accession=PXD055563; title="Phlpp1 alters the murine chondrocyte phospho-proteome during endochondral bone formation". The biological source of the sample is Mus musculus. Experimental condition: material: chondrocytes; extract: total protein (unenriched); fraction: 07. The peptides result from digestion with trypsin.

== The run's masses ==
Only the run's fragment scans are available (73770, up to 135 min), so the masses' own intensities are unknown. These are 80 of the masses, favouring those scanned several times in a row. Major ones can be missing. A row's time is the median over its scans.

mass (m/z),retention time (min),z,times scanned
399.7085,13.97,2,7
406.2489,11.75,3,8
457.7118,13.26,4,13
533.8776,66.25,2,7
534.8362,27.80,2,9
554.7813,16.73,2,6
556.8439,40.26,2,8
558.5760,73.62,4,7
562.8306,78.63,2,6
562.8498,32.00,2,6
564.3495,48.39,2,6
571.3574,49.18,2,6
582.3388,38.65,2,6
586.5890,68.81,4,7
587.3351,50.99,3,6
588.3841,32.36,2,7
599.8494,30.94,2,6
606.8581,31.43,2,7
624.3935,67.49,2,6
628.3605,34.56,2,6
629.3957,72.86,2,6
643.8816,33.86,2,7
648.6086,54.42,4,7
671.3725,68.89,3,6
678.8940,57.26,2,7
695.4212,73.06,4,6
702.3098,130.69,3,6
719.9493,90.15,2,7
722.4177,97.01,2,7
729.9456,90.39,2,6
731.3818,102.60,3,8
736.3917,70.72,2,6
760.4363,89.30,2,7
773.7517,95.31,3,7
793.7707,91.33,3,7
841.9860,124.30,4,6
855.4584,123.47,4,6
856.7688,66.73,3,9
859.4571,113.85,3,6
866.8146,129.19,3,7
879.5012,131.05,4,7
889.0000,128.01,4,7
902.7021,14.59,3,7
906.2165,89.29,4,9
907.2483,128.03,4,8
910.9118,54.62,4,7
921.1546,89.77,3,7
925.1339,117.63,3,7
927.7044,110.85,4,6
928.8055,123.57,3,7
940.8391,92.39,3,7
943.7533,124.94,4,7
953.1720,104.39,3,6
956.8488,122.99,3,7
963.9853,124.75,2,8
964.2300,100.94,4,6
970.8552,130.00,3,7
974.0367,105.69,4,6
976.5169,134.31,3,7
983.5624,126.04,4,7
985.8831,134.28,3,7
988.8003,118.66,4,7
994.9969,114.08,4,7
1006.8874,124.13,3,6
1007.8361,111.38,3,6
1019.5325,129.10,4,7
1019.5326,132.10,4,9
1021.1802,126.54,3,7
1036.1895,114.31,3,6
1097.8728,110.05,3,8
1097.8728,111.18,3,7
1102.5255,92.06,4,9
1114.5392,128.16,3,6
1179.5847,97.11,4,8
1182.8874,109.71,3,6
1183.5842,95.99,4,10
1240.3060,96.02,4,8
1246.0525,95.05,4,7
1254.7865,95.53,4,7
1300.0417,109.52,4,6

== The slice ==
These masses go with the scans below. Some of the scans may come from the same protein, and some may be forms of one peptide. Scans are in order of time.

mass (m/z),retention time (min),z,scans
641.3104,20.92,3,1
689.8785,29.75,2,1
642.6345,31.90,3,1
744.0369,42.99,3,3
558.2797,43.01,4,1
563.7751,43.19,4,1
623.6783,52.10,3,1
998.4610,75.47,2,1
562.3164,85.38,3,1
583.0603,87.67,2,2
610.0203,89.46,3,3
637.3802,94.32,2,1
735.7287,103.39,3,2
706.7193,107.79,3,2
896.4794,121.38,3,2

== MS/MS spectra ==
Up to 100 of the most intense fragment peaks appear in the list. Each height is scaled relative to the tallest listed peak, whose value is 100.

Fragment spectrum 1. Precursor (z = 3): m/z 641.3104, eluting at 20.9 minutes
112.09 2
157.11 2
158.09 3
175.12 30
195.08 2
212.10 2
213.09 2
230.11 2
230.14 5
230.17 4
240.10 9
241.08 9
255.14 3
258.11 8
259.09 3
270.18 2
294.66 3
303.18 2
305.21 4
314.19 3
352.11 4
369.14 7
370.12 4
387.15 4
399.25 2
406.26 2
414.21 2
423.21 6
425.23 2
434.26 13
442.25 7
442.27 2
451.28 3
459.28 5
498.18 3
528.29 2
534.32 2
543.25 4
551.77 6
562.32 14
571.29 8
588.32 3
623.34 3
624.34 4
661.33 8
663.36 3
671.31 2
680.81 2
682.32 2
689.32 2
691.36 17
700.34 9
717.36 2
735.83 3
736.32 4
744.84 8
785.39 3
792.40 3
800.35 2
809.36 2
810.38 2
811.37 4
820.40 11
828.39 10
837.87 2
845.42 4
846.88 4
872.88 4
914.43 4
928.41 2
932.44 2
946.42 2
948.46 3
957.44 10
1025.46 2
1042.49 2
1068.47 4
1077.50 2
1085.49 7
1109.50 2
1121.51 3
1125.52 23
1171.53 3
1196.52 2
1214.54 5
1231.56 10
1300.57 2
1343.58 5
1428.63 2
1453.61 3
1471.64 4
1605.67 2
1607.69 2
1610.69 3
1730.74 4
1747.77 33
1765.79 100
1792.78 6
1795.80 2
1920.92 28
Sequence: (tmtpro)-EQEEQEQEEQRR
Confidence: almost certain
Explained peaks: 175.12 y1, 691.36 b3, 562.32 b2, 434.26 b1, 820.40 b4, 1231.56 y9, 957.44 y7-NH3, 828.39 y6-NH3, 700.34 y5-NH3, 571.29 y4-NH3, 744.84 y11++, 369.14 int QEE-H2O, 442.25 y3-NH3, 1085.49 y8-NH3, 551.77 y8++, 423.21 y6++, 1343.58 y10-NH3, 1214.54 y9-NH3, 230.14 y3++, 459.28 y3, 543.25 y8-NH3++, 387.15 int QEE, 845.42 y6, 736.32 y11-NH3++, 305.21 tag ion, 1471.64 y11-NH3, 948.46 b5, 663.36 a3, 158.09 y1-NH3, 314.19 y2-NH3, 294.66 y4++, 792.40 a4, 735.83 y11-H2O++, 588.32 y4, 112.09 Imm-R-NH3, 717.36 y5, 1077.50 b6, 414.21 y6-H2O++, 406.26 a1, 534.32 a2, 157.11 y1-H2O, 680.81 y10++

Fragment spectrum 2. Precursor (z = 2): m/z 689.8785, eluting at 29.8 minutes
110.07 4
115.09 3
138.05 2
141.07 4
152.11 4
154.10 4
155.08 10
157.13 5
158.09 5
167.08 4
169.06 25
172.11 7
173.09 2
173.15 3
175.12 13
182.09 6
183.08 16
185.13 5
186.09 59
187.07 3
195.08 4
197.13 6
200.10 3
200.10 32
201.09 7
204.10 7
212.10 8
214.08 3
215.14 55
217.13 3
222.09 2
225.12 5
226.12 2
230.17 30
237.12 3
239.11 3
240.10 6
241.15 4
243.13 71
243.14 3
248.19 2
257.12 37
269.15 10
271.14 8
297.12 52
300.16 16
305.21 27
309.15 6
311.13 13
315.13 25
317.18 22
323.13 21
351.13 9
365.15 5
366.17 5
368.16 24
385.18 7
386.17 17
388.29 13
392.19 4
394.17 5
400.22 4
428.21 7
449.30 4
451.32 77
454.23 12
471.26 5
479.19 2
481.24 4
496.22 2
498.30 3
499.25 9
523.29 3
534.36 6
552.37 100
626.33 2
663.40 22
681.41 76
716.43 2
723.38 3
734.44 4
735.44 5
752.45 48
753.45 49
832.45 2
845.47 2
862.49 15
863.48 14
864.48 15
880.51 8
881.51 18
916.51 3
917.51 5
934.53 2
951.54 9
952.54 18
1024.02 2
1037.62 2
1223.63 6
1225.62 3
Sequence: LEGQAQAETK(tmtpro)
Confidence: almost certain
Explained peaks: 552.37 y2, 451.32 y1, 681.41 y3, 243.13 b2, 186.09 int GQ, 215.14 a2, 297.12 int EGQ-H2O, 752.45 y4, 257.12 int GQA, 200.10 int QA, 305.21 tag ion, 169.06 int EG-H2O, 315.13 int EGQ, 663.40 y3-H2O, 386.17 int EGQA, 183.08 int AE-H2O, 300.16 b3, 864.48 y5-NH3 13C, 862.49 y5-H2O, 863.48 y5-NH3, 499.25 b5, 951.54 y6, 271.14 int AQA, 880.51 y5, 172.11 int QA-CO, 385.18 int GQAQ, 201.09 int AE, 428.21 b4, 534.36 y2-H2O, 471.26 a5, 158.09 int GQ-CO, 225.12 b2-H2O, 400.22 a4, 481.24 b5-H2O, 734.44 y4-H2O, 187.07 int EG, 173.09 int AE-CO

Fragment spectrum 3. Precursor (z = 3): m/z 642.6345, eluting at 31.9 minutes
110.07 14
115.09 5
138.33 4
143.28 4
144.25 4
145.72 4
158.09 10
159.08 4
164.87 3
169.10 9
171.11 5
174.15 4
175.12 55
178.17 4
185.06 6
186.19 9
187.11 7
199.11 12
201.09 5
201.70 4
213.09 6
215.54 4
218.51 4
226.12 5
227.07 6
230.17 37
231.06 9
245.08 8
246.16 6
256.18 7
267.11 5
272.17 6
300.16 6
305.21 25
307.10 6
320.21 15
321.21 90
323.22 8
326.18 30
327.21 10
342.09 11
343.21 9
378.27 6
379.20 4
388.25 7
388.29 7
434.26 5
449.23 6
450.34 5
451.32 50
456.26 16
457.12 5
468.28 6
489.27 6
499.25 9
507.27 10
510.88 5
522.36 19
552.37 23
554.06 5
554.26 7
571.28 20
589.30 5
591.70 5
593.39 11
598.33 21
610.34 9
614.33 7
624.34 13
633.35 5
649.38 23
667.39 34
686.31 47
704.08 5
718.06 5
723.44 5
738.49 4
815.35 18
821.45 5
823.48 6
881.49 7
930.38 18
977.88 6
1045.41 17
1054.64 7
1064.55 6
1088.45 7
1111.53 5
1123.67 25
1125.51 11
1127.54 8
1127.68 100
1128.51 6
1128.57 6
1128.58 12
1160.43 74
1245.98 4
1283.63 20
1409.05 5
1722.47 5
Sequence: RVAEDDEDDDVDTK(tmtpro)
Confidence: almost certain
Explained peaks: 1160.43 b10, 451.32 y1, 686.31 b6, 667.39 y3, 305.21 tag ion, 552.37 y2, 649.38 y3-H2O, 571.28 b5, 815.35 b7, 930.38 b8, 1045.41 b9, 456.26 b4, 327.21 b3, 554.26 b5-NH3, 256.18 b2, 881.49 y5, 300.16 int VAE

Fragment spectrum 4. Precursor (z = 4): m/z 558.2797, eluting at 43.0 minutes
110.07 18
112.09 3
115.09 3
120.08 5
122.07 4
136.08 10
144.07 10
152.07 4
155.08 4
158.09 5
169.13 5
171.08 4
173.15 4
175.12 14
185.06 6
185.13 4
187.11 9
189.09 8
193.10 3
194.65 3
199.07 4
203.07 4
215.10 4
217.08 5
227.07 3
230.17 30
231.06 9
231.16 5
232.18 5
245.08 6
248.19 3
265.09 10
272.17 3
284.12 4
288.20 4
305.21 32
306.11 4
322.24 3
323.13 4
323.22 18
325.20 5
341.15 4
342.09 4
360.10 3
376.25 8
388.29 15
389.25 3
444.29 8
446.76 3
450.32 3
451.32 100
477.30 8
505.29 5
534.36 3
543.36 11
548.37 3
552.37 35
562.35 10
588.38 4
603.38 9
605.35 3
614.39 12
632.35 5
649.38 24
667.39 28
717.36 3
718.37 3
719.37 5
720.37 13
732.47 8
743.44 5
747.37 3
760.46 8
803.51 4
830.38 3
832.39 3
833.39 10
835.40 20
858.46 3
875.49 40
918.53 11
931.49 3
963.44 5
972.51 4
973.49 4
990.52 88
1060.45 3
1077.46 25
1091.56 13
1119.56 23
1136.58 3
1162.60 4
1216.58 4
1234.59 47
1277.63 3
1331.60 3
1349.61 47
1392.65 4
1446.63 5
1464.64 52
Against scan 3, this peptide measures about 304.21 Da heavier. The peaks in common include scan 3's y1, y2 and y3. Shifted by that mass: that scan's b4 to 760.46, b5 to 875.49, b6 to 990.52, b7 to 1119.56, b8 to 1234.59.
Sequence: (tmtpro)-RVAEDDEDDDVDTK(tmtpro)
Confidence: almost certain
Explained peaks: 451.32 y1, 990.52 b6, 1464.64 b10, 1349.61 b9, 1234.59 b8, 875.49 b5, 552.37 y2, 305.21 tag ion, 667.39 y3, 649.38 y3-H2O, 1119.56 b7, 1091.56 a7, 614.39 b3-NH3, 543.36 b2-NH3, 187.11 int DV-CO, 231.06 int DD, 760.46 b4, 732.47 a4, 189.09 int DT-CO, 245.08 int ED, 1446.63 b10-H2O, 743.44 b4-NH3, 217.08 int DT, 325.20 y3-H2O++, 231.16 b1++, 1216.58 b8-H2O, 203.07 int DD-CO, 973.49 b6-NH3, 972.51 b6-H2O, 215.10 int DV, 342.09 int EDD-H2O, 199.07 int DT-H2O, 227.07 int ED-H2O, 1331.60 b9-H2O, 858.46 b5-NH3, 360.10 int EDD, 534.36 y2-H2O, 112.09 Imm-R-NH3

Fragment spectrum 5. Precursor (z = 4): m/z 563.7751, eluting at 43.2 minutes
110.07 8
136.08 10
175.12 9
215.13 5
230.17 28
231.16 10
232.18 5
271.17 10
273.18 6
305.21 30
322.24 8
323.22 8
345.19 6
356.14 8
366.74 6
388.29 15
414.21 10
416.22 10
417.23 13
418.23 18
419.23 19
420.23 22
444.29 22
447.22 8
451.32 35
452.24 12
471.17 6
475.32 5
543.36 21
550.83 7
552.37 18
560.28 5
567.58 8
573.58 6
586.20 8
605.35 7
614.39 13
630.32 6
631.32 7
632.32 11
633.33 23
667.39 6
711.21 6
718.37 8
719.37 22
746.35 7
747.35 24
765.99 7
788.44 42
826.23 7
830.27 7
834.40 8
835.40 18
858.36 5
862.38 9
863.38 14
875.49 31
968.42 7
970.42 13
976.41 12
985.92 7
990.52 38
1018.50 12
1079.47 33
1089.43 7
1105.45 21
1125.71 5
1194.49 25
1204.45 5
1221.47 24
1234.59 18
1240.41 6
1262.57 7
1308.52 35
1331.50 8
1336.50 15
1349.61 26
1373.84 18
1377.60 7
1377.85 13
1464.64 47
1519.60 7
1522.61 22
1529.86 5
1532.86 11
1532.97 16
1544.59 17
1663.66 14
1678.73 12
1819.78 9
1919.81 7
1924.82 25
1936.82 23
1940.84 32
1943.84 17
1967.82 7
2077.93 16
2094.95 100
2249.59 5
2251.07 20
Against scan 4, this peptide measures about 21.98 Da heavier. Recurring here: that scan's b1++, b5, b6, b8, b9, b10, y1 and y2.
Sequence: (tmtpro)-RVAEDDEDDDVDTK(tmtpro) with a sodium ion in place of a proton (+21.982 Da) (unlocalised)
Confidence: highly likely
Explained peaks: 1464.64 b10, 788.44 y4, 990.52 b6, 451.32 y1, 875.49 b5, 305.21 tag ion, 1349.61 b9, 543.36 b2-NH3, 1234.59 b8, 552.37 y2, 614.39 b3-NH3, 452.24 y5++, 1018.50 y6, 231.16 b1++, 1262.57 y8, 1377.60 y9, 345.19 y3++, 560.28 b7++

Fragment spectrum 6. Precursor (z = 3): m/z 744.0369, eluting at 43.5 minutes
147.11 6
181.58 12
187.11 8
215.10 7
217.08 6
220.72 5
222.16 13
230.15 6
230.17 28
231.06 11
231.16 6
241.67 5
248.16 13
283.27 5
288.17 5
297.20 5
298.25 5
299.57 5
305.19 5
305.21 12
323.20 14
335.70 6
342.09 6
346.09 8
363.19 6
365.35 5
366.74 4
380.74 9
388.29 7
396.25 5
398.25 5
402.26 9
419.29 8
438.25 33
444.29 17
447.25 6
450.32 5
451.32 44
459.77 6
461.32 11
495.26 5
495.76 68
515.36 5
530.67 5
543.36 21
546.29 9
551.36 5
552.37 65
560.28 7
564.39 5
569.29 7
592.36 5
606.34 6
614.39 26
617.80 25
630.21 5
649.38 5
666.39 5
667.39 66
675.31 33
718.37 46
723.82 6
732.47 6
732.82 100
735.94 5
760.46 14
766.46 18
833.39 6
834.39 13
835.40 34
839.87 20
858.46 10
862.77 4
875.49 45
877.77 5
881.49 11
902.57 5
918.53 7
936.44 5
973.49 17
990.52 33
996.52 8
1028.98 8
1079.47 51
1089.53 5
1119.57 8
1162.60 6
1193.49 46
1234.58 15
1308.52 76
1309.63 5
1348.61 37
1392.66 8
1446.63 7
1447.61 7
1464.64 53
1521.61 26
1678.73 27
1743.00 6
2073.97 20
Same neutral mass as scan 4, in a different charge state. Shared peaks include that scan's b5, b6, b7, b8, b10, y1, y2 and y3.
Sequence: (tmtpro)-RVAEDDEDDDVDTK(tmtpro)
Confidence: almost certain
Explained peaks: 732.82 b10++, 495.76 b6++, 667.39 y3, 552.37 y2, 1464.64 b10, 875.49 b5, 451.32 y1, 438.25 b5++, 675.31 b9++, 990.52 b6, 1678.73 b12, 614.39 b3-NH3, 617.80 b8++, 543.36 b2-NH3, 839.87 b12++, 766.46 y4, 973.49 b6-NH3, 1234.58 b8, 760.46 b4, 305.21 tag ion, 231.06 int DD, 881.49 y5, 461.32 b1, 858.46 b5-NH3, 380.74 b4++, 996.52 y6, 1119.57 b7, 187.11 int DV-CO, 346.09 int DDD, 560.28 b7++, 1447.61 b10-NH3, 1446.63 b10-H2O, 215.10 int DV, 732.47 a4, 231.16 b1++, 217.08 int DT, 723.82 b10-H2O++, 649.38 y3-H2O

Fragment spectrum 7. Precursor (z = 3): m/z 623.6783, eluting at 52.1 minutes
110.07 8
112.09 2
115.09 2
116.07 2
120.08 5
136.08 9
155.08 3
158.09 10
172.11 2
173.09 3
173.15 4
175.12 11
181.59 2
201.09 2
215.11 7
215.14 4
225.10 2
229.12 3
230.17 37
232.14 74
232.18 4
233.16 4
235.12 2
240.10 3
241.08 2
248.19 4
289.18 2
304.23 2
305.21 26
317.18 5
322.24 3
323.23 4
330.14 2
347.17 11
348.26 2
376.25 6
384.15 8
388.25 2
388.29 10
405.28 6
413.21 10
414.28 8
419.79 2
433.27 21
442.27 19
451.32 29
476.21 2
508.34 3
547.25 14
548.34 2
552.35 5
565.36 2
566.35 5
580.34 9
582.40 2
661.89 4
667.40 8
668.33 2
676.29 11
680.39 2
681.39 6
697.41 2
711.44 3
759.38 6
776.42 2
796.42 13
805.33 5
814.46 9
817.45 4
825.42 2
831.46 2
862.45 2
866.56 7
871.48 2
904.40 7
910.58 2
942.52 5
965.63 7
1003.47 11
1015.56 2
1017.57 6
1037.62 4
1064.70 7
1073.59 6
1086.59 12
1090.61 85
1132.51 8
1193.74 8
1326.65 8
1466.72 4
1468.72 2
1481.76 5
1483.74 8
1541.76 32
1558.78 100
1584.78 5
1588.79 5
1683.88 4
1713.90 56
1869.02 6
Sequence: (tmtpro)-K(tmtpro)EVVEEAEN(deam)GR
Confidence: almost certain
Explained peaks: 232.14 y2, 305.21 tag ion, 547.25 y5, 1003.47 y9, 676.29 y6, 175.12 y1, 347.17 y3, 158.09 y1-NH3, 1132.51 y10, 1193.74 b5, 215.11 y2-NH3, 866.56 b2, 904.40 y8, 1064.70 b4, 965.63 b3, 1869.02 prec, 805.33 y7, 661.89 b6++, 476.21 y4, 112.09 Imm-R-NH3, 330.14 y3-NH3, 697.41 b7++

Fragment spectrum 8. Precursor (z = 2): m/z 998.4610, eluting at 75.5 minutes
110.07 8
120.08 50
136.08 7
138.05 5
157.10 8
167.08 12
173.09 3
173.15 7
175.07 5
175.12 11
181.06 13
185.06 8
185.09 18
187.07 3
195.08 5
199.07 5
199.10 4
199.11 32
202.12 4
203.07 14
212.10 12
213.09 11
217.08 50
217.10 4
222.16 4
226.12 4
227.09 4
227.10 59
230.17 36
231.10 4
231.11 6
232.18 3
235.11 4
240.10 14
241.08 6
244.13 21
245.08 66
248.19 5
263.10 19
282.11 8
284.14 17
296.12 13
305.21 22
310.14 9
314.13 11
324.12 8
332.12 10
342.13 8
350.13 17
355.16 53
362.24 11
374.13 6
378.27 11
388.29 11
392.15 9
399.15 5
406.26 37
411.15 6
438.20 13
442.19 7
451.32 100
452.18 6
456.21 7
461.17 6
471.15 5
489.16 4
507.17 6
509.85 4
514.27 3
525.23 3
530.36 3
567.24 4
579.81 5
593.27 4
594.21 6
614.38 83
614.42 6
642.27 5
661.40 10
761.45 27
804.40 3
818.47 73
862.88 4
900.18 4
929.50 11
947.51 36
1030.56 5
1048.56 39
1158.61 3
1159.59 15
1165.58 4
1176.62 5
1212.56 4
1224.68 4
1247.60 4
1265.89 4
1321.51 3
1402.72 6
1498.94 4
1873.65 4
Sequence: DEFDSPEQTEGFYK(tmtpro)
Confidence: almost certain
Explained peaks: 451.32 y1, 614.38 y2, 818.47 y4, 245.08 b2, 227.10 int PE, 355.16 int PEQ, 120.08 Imm-F, 217.08 a2, 1048.56 y6, 947.51 y5, 199.11 int PE-CO, 761.45 y3, 305.21 tag ion, 263.10 int FD, 185.09 int SP, 350.13 int FDS, 1159.59 y7-NH3, 203.07 int DS, 296.12 int SPE-H2O, 167.08 int SP-H2O, 929.50 y5-H2O, 213.09 int TE-H2O, 314.13 int SPE, 332.12 int FDS-H2O, 392.15 b3, 157.10 int SP-CO, 185.06 int DS-H2O, 136.08 Imm-Y, 442.19 int SPEQ, 456.21 int PEQT, 374.13 b3-H2O, 594.21 b5, 1402.72 y9, 507.17 b4, 1030.56 y6-H2O, 1176.62 y7, 579.81 y7-H2O++, 642.27 int PEQTEG, 175.07 int DS-CO, 489.16 b4-H2O, 231.10 int TE, 235.11 int FD-CO, 1158.61 y7-H2O, 187.07 int EG

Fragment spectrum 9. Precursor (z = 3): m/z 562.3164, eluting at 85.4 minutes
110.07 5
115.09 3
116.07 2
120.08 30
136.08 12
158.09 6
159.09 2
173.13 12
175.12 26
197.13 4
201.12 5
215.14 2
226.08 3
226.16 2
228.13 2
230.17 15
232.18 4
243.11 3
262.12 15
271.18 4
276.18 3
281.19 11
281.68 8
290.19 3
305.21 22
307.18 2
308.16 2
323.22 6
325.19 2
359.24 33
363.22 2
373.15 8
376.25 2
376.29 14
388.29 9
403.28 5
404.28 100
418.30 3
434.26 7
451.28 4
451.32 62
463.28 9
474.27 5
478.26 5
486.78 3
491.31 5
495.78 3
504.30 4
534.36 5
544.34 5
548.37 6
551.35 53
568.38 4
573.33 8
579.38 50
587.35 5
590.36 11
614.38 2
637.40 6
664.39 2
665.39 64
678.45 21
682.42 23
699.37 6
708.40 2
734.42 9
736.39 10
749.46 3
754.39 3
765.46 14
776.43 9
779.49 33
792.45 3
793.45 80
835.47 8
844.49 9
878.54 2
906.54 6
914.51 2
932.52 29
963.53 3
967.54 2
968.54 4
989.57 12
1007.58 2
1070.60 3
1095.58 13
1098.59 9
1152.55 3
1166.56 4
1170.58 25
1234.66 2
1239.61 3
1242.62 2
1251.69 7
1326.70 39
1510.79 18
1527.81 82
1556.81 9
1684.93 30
Sequence: (tmtpro)-ERYPTFIDALR
Confidence: almost certain
Explained peaks: 1326.70 b8, 359.24 y3, 120.08 Imm-F, 1684.93 prec, 932.52 y8, 175.12 y1, 305.21 tag ion, 1095.58 y9, 136.08 Imm-Y, 590.36 b2, 736.39 b3-NH3, 734.42 y6, 1098.59 b6, 835.47 y7, 573.33 b2-NH3, 1251.69 y10, 434.26 b1, 699.37 b9++, 158.09 y1-NH3, 474.27 y4, 587.35 y5, 271.18 y2-NH3, 1070.60 a6, 914.51 y8-H2O, 1234.66 y10-NH3
Likely also present: (tmtpro)-VFNQITVQK(tmtpro), 3+, precursor 562.35. Ions: 451.32 y1, 551.35 b2, 579.38 y2, 665.39 b3, 678.45 y3, 779.49 y4, 793.45 b4, 906.54 b5, 1007.58 b6

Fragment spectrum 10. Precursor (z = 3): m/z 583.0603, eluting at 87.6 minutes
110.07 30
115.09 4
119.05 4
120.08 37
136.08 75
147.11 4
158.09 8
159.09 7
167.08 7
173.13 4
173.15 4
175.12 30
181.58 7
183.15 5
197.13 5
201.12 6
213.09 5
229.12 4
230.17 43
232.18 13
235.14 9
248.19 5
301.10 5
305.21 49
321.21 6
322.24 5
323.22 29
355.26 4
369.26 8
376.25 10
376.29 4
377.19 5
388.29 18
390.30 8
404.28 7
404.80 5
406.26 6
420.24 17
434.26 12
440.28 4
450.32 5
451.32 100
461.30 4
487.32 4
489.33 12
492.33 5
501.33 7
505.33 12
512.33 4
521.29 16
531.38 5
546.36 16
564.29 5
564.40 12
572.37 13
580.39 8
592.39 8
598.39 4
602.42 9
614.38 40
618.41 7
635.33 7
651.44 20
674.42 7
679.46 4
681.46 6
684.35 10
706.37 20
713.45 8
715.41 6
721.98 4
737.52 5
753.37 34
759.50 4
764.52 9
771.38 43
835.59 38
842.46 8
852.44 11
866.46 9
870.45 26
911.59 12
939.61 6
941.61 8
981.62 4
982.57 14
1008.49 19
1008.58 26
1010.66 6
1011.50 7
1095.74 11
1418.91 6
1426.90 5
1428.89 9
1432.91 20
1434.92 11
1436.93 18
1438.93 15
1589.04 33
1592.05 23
Sequence: (tmtpro)-K(tmtpro)VFLSIK(tmtpro)
Confidence: almost certain
Explained peaks: 451.32 y1, 305.21 tag ion, 120.08 Imm-F, 651.44 y3, 564.40 y2, 911.59 y5, 764.52 y4, 592.39 b5++, 369.26 b1++, 1010.66 y6, 737.52 b1, 492.33 b3++

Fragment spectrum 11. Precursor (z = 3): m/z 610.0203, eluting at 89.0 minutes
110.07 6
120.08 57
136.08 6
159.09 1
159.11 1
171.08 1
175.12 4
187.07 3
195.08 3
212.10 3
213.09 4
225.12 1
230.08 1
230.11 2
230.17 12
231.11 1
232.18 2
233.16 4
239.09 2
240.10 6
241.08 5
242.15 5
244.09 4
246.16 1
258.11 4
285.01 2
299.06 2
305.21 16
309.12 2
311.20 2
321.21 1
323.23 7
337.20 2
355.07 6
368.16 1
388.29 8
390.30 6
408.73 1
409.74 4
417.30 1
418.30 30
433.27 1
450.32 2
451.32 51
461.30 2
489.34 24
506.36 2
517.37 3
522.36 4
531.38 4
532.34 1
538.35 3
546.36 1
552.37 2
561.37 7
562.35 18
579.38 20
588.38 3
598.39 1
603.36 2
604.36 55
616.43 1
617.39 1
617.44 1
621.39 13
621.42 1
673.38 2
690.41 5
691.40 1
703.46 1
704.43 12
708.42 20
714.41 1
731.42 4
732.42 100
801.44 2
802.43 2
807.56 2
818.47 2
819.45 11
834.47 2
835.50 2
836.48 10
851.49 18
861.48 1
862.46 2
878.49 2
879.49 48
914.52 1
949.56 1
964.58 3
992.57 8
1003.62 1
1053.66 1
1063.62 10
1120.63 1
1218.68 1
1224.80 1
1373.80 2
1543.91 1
Sequence: (tmtpro)-LADQFLQEQK(tmtpro)
Confidence: almost certain
Explained peaks: 732.42 b4, 120.08 Imm-F, 604.36 b3, 451.32 y1, 879.49 b5, 418.30 b1, 489.34 b2, 579.38 y2, 708.42 y3, 851.49 a5, 562.35 y2-NH3, 305.21 tag ion, 704.43 a4, 819.45 y4-NH3, 836.48 y4, 992.57 b6, 561.37 y2-H2O, 240.10 int QE-H2O, 390.30 a1, 690.41 y3-H2O, 242.15 int LQ, 409.74 y4-H2O++, 244.09 int DQ, 258.11 int QE, 964.58 a6, 187.07 int AD, 862.46 b5-NH3, 230.11 int QE-CO, 818.47 y4-H2O, 949.56 y5, 914.52 prec++, 691.40 y3-NH3, 1120.63 b7, 861.48 b5-H2O, 714.41 b4-H2O

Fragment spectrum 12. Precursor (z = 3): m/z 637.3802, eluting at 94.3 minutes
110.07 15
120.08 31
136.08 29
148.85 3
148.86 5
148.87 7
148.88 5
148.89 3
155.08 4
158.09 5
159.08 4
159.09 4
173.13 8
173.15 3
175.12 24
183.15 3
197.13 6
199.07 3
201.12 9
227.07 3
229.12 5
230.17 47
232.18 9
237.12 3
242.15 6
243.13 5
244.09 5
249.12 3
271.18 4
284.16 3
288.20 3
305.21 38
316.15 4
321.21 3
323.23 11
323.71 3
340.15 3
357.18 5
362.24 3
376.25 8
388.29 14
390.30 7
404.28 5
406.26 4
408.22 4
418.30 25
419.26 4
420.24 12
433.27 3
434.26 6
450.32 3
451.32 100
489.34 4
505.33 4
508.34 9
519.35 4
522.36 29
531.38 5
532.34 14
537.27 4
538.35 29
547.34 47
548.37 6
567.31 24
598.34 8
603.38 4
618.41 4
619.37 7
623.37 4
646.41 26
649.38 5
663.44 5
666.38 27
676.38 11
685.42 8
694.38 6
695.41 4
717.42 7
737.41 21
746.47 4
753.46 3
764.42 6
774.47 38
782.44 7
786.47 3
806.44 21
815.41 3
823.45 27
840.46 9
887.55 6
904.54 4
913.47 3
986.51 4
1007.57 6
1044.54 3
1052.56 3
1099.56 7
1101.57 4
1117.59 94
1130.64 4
Sequence: (tmtpro)-LEVQLQDLQSK(tmtpro) with an M+1 precursor
Confidence: almost certain
Explained peaks: 451.32 y1, 547.34 b2, 305.21 tag ion, 774.47 b4, 538.35 y2, 646.41 b3, 418.30 b1, 737.41 y10-H2O++, 390.30 a1, 887.55 b5, 357.18 int EVQ, 649.38 y3-NH3, 519.35 a2, 1130.64 b7, 618.41 a3, 746.47 a4

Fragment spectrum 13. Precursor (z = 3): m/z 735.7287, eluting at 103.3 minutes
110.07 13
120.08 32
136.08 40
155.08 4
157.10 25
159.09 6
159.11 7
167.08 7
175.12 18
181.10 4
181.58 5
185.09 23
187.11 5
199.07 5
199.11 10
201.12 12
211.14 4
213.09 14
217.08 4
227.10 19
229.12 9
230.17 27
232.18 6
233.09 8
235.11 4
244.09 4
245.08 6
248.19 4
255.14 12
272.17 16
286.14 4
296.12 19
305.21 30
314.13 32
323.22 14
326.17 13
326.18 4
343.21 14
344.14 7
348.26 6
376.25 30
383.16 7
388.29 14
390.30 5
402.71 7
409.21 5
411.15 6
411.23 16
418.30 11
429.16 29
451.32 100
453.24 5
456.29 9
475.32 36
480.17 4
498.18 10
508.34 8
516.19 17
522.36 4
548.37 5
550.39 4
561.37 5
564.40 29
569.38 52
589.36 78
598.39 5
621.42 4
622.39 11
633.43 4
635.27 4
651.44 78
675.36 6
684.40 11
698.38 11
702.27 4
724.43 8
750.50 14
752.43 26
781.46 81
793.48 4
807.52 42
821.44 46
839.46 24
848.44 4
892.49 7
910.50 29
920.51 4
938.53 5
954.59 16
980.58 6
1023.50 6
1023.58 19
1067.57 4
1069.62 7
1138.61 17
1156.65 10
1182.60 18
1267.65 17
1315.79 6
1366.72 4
Sequence: (tmtpro)-AVNYSVEDIEPDLLAPR
Confidence: almost certain
Explained peaks: 781.46 y7, 589.36 b3, 569.38 y5, 821.44 b5-H2O, 136.08 Imm-Y, 475.32 b2, 376.25 b1, 305.21 tag ion, 910.50 y8, 752.43 b4, 839.46 b5, 185.09 int PD-CO, 1023.58 y9, 227.10 int EP, 175.12 y1, 1182.60 b8, 1138.61 y10, 1267.65 y11, 272.17 y2, 213.09 int PD, 343.21 y3, 326.17 int PDL, 201.12 int VE-CO, 255.14 y2-NH3, 684.40 y6, 199.11 int EP-CO, 456.29 y4, 229.12 int VE, 724.43 a4, 159.11 int SV-CO, 892.49 y8-H2O, 344.14 int VED, 245.08 int ED, 348.26 a1, 187.11 int SV, 561.37 a3, 938.53 b6, 326.18 y3-NH3, 217.08 int ED-CO, 1067.57 b7, 1366.72 y12, 920.51 b6-H2O

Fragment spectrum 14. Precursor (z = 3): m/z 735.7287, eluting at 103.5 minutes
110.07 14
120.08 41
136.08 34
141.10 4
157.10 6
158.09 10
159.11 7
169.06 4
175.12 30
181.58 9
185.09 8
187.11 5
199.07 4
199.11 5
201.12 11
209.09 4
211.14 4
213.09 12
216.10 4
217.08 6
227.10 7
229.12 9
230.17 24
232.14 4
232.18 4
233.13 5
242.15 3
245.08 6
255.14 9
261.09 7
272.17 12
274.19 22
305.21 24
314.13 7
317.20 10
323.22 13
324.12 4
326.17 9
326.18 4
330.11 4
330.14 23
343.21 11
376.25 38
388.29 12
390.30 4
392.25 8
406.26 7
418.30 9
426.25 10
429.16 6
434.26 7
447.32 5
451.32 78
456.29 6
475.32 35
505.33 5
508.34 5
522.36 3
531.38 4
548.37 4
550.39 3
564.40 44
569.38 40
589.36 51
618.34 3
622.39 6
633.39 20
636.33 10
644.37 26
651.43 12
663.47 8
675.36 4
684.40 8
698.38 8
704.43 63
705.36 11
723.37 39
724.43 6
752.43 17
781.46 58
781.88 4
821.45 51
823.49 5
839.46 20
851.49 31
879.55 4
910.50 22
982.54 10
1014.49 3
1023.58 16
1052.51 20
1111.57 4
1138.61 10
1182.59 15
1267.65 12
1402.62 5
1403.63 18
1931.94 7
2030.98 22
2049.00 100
The same precursor as scan 13 and at about the same time. The peaks in common include scan 13's y4, y5, y6, y7, y8, y9, y10 and y11.
Sequence: (tmtpro)-AVNYSVEDIEPDLLAPR
Confidence: almost certain
Explained peaks: 781.46 y7, 589.36 b3, 821.45 b5-H2O, 569.38 y5, 376.25 b1, 475.32 b2, 136.08 Imm-Y, 175.12 y1, 305.21 tag ion, 910.50 y8, 839.46 b5, 752.43 b4, 1023.58 y9, 1182.59 b8, 272.17 y2, 1267.65 y11, 343.21 y3, 1138.61 y10, 158.09 y1-NH3, 255.14 y2-NH3, 326.17 int PDL, 684.40 y6, 724.43 a4, 456.29 y4, 447.32 a2, 326.18 y3-NH3

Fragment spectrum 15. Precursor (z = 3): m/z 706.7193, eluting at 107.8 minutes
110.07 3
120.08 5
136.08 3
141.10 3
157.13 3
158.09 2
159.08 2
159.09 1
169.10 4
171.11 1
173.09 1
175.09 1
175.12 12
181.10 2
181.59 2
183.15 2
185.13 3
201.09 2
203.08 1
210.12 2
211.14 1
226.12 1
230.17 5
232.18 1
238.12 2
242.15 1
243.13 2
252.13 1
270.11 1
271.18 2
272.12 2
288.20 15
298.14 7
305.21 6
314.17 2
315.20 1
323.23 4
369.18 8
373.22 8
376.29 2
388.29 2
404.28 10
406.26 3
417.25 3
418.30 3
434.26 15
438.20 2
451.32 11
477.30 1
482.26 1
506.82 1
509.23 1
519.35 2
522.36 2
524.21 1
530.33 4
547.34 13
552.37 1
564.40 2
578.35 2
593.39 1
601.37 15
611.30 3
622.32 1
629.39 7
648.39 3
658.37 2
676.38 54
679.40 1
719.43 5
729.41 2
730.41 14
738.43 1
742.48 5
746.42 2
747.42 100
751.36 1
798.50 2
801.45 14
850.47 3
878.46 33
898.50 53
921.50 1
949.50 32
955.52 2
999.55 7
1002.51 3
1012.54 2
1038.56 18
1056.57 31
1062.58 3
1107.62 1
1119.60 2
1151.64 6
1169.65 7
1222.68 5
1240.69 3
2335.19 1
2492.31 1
Sequence: (tmtpro)-ELEAMALGTPAEAIEIR
Confidence: almost certain
Explained peaks: 747.42 b4, 676.38 b3, 898.50 y8, 878.46 b5, 949.50 b6, 1056.57 y10, 1038.56 y10-H2O, 288.20 y2, 601.37 y5, 434.26 b1, 801.45 y7, 730.41 y6, 547.34 b2, 175.12 y1, 369.18 int PAEA, 298.14 int PAE, 1169.65 y11, 999.55 y9, 305.21 tag ion, 1151.64 y11-H2O, 719.43 a4, 1222.68 y12-H2O, 169.10 int PA, 530.33 y4, 648.39 a3, 850.47 a5, 406.26 a1, 141.10 int PA-CO, 417.25 y3, 611.30 int PAEAIE, 157.13 int AL-CO, 185.13 int AL, 1240.69 y12, 1062.58 b7, 271.18 y2-NH3, 158.09 y1-NH3, 314.17 int LEA, 159.08 int GT, 201.09 int EA, 1119.60 b8, 729.41 b4-H2O, 243.13 int LE, 272.12 int AEA, 658.37 b3-H2O, 519.35 a2, 175.09 int AM-CO, 921.50 a6, 203.08 int AM, 171.11 int LG, 482.26 int PAEAI, 173.09 int EA-CO, 242.15 int ALG

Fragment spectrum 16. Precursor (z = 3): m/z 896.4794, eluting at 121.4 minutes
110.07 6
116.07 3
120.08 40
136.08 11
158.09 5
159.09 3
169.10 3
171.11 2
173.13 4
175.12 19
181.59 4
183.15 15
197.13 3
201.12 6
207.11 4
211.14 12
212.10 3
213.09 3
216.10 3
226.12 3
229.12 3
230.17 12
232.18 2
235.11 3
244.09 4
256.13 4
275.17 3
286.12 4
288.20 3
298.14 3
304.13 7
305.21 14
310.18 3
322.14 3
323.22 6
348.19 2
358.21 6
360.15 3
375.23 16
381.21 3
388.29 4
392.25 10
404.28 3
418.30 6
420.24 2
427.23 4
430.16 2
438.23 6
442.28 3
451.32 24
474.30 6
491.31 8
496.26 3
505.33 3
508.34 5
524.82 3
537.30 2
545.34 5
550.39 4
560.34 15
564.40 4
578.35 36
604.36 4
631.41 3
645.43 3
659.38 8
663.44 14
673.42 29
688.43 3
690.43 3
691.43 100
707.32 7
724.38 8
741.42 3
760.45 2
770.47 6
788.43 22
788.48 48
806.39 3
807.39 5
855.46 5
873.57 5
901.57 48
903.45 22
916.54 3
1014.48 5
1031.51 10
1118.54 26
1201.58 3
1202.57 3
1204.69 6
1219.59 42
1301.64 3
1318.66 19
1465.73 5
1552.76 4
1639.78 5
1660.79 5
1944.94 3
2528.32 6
Sequence: (tmtpro)-SVSLPIFSSFVTSQDENAVSLR
Confidence: almost certain
Explained peaks: 691.43 b4, 901.57 b6, 788.48 b5, 1219.59 y11, 120.08 Imm-F, 578.35 b3, 673.42 b4-H2O, 1118.54 y10, 788.43 y7, 903.45 y8, 175.12 y1, 1318.66 y12, 375.23 y3, 183.15 int LP-CO, 560.34 b3-H2O, 305.21 tag ion, 663.44 a4, 211.14 int LP, 392.25 b1, 1031.51 y9, 659.38 y6, 491.31 b2, 358.21 y3-NH3, 474.30 y4, 1204.69 b9-H2O, 770.47 b5-H2O, 201.12 int SL, 545.34 y5, 873.57 a6, 158.09 y1-NH3, 1639.78 y15, 1014.48 y9-NH3, 1465.73 y13, 173.13 int SL-CO, 1552.76 y14, 207.11 int FS-CO, 244.09 int QD, 288.20 y2, 1202.57 y11-NH3, 216.10 int SQ, 1301.64 y12-NH3, 235.11 int FS, 1201.58 y11-H2O, 171.11 int AV, 430.16 int DENA

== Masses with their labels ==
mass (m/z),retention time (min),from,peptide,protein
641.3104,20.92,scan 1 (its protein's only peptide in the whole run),(tmtpro)-EQEEQEQEEQRR,Ankzf1 (rests on one peptide)
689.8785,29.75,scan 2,LEGQAQAETK(tmtpro),Pes1
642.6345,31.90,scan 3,RVAEDDEDDDVDTK(tmtpro),Ptma
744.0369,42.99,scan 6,(tmtpro)-RVAEDDEDDDVDTK(tmtpro),Ptma
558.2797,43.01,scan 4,(tmtpro)-RVAEDDEDDDVDTK(tmtpro),Ptma
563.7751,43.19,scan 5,(tmtpro)-RVAEDDEDDDVDTK(tmtpro) with a sodium ion in place of a proton (+21.982 Da) (unlocalised),Ptma
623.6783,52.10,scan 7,(tmtpro)-K(tmtpro)EVVEEAEN(deam)GR,Ptma
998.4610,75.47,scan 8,DEFDSPEQTEGFYK(tmtpro),Rsl1d1
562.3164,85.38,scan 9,(tmtpro)-ERYPTFIDALR,Pes1
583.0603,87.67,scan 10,(tmtpro)-K(tmtpro)VFLSIK(tmtpro),Pes1
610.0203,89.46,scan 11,(tmtpro)-LADQFLQEQK(tmtpro),Golm2
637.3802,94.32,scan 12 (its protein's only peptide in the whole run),(tmtpro)-LEVQLQDLQSK(tmtpro) with an M+1 precursor,Myh11 (rests on one peptide)
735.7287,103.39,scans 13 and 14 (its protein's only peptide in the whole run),(tmtpro)-AVNYSVEDIEPDLLAPR,Zc3h7a (rests on one peptide)
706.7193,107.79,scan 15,(tmtpro)-ELEAMALGTPAEAIEIR,Tacc2 (or a close relative)
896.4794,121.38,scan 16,(tmtpro)-SVSLPIFSSFVTSQDENAVSLR,Rsl1d1

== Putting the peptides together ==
- Scans 2, 9 and 10: 3 peptides of Pescadillo homolog (Pes1, Q9EQ61). These scans cover residues 122-132, 180-186 and 250-259 of its 584 residues.
- Scans 3, 4, 5, 6 and 7: 2 peptides of Prothymosin alpha (Ptma, P26350). These scans cover residues 21-31 and 90-103 of its 111 residues.
- Scans 8 and 16: 2 peptides of Ribosomal L1 domain-containing protein 1 (Rsl1d1, Q8BVY0). These scans cover residues 101-114 and 257-278 of its 452 residues.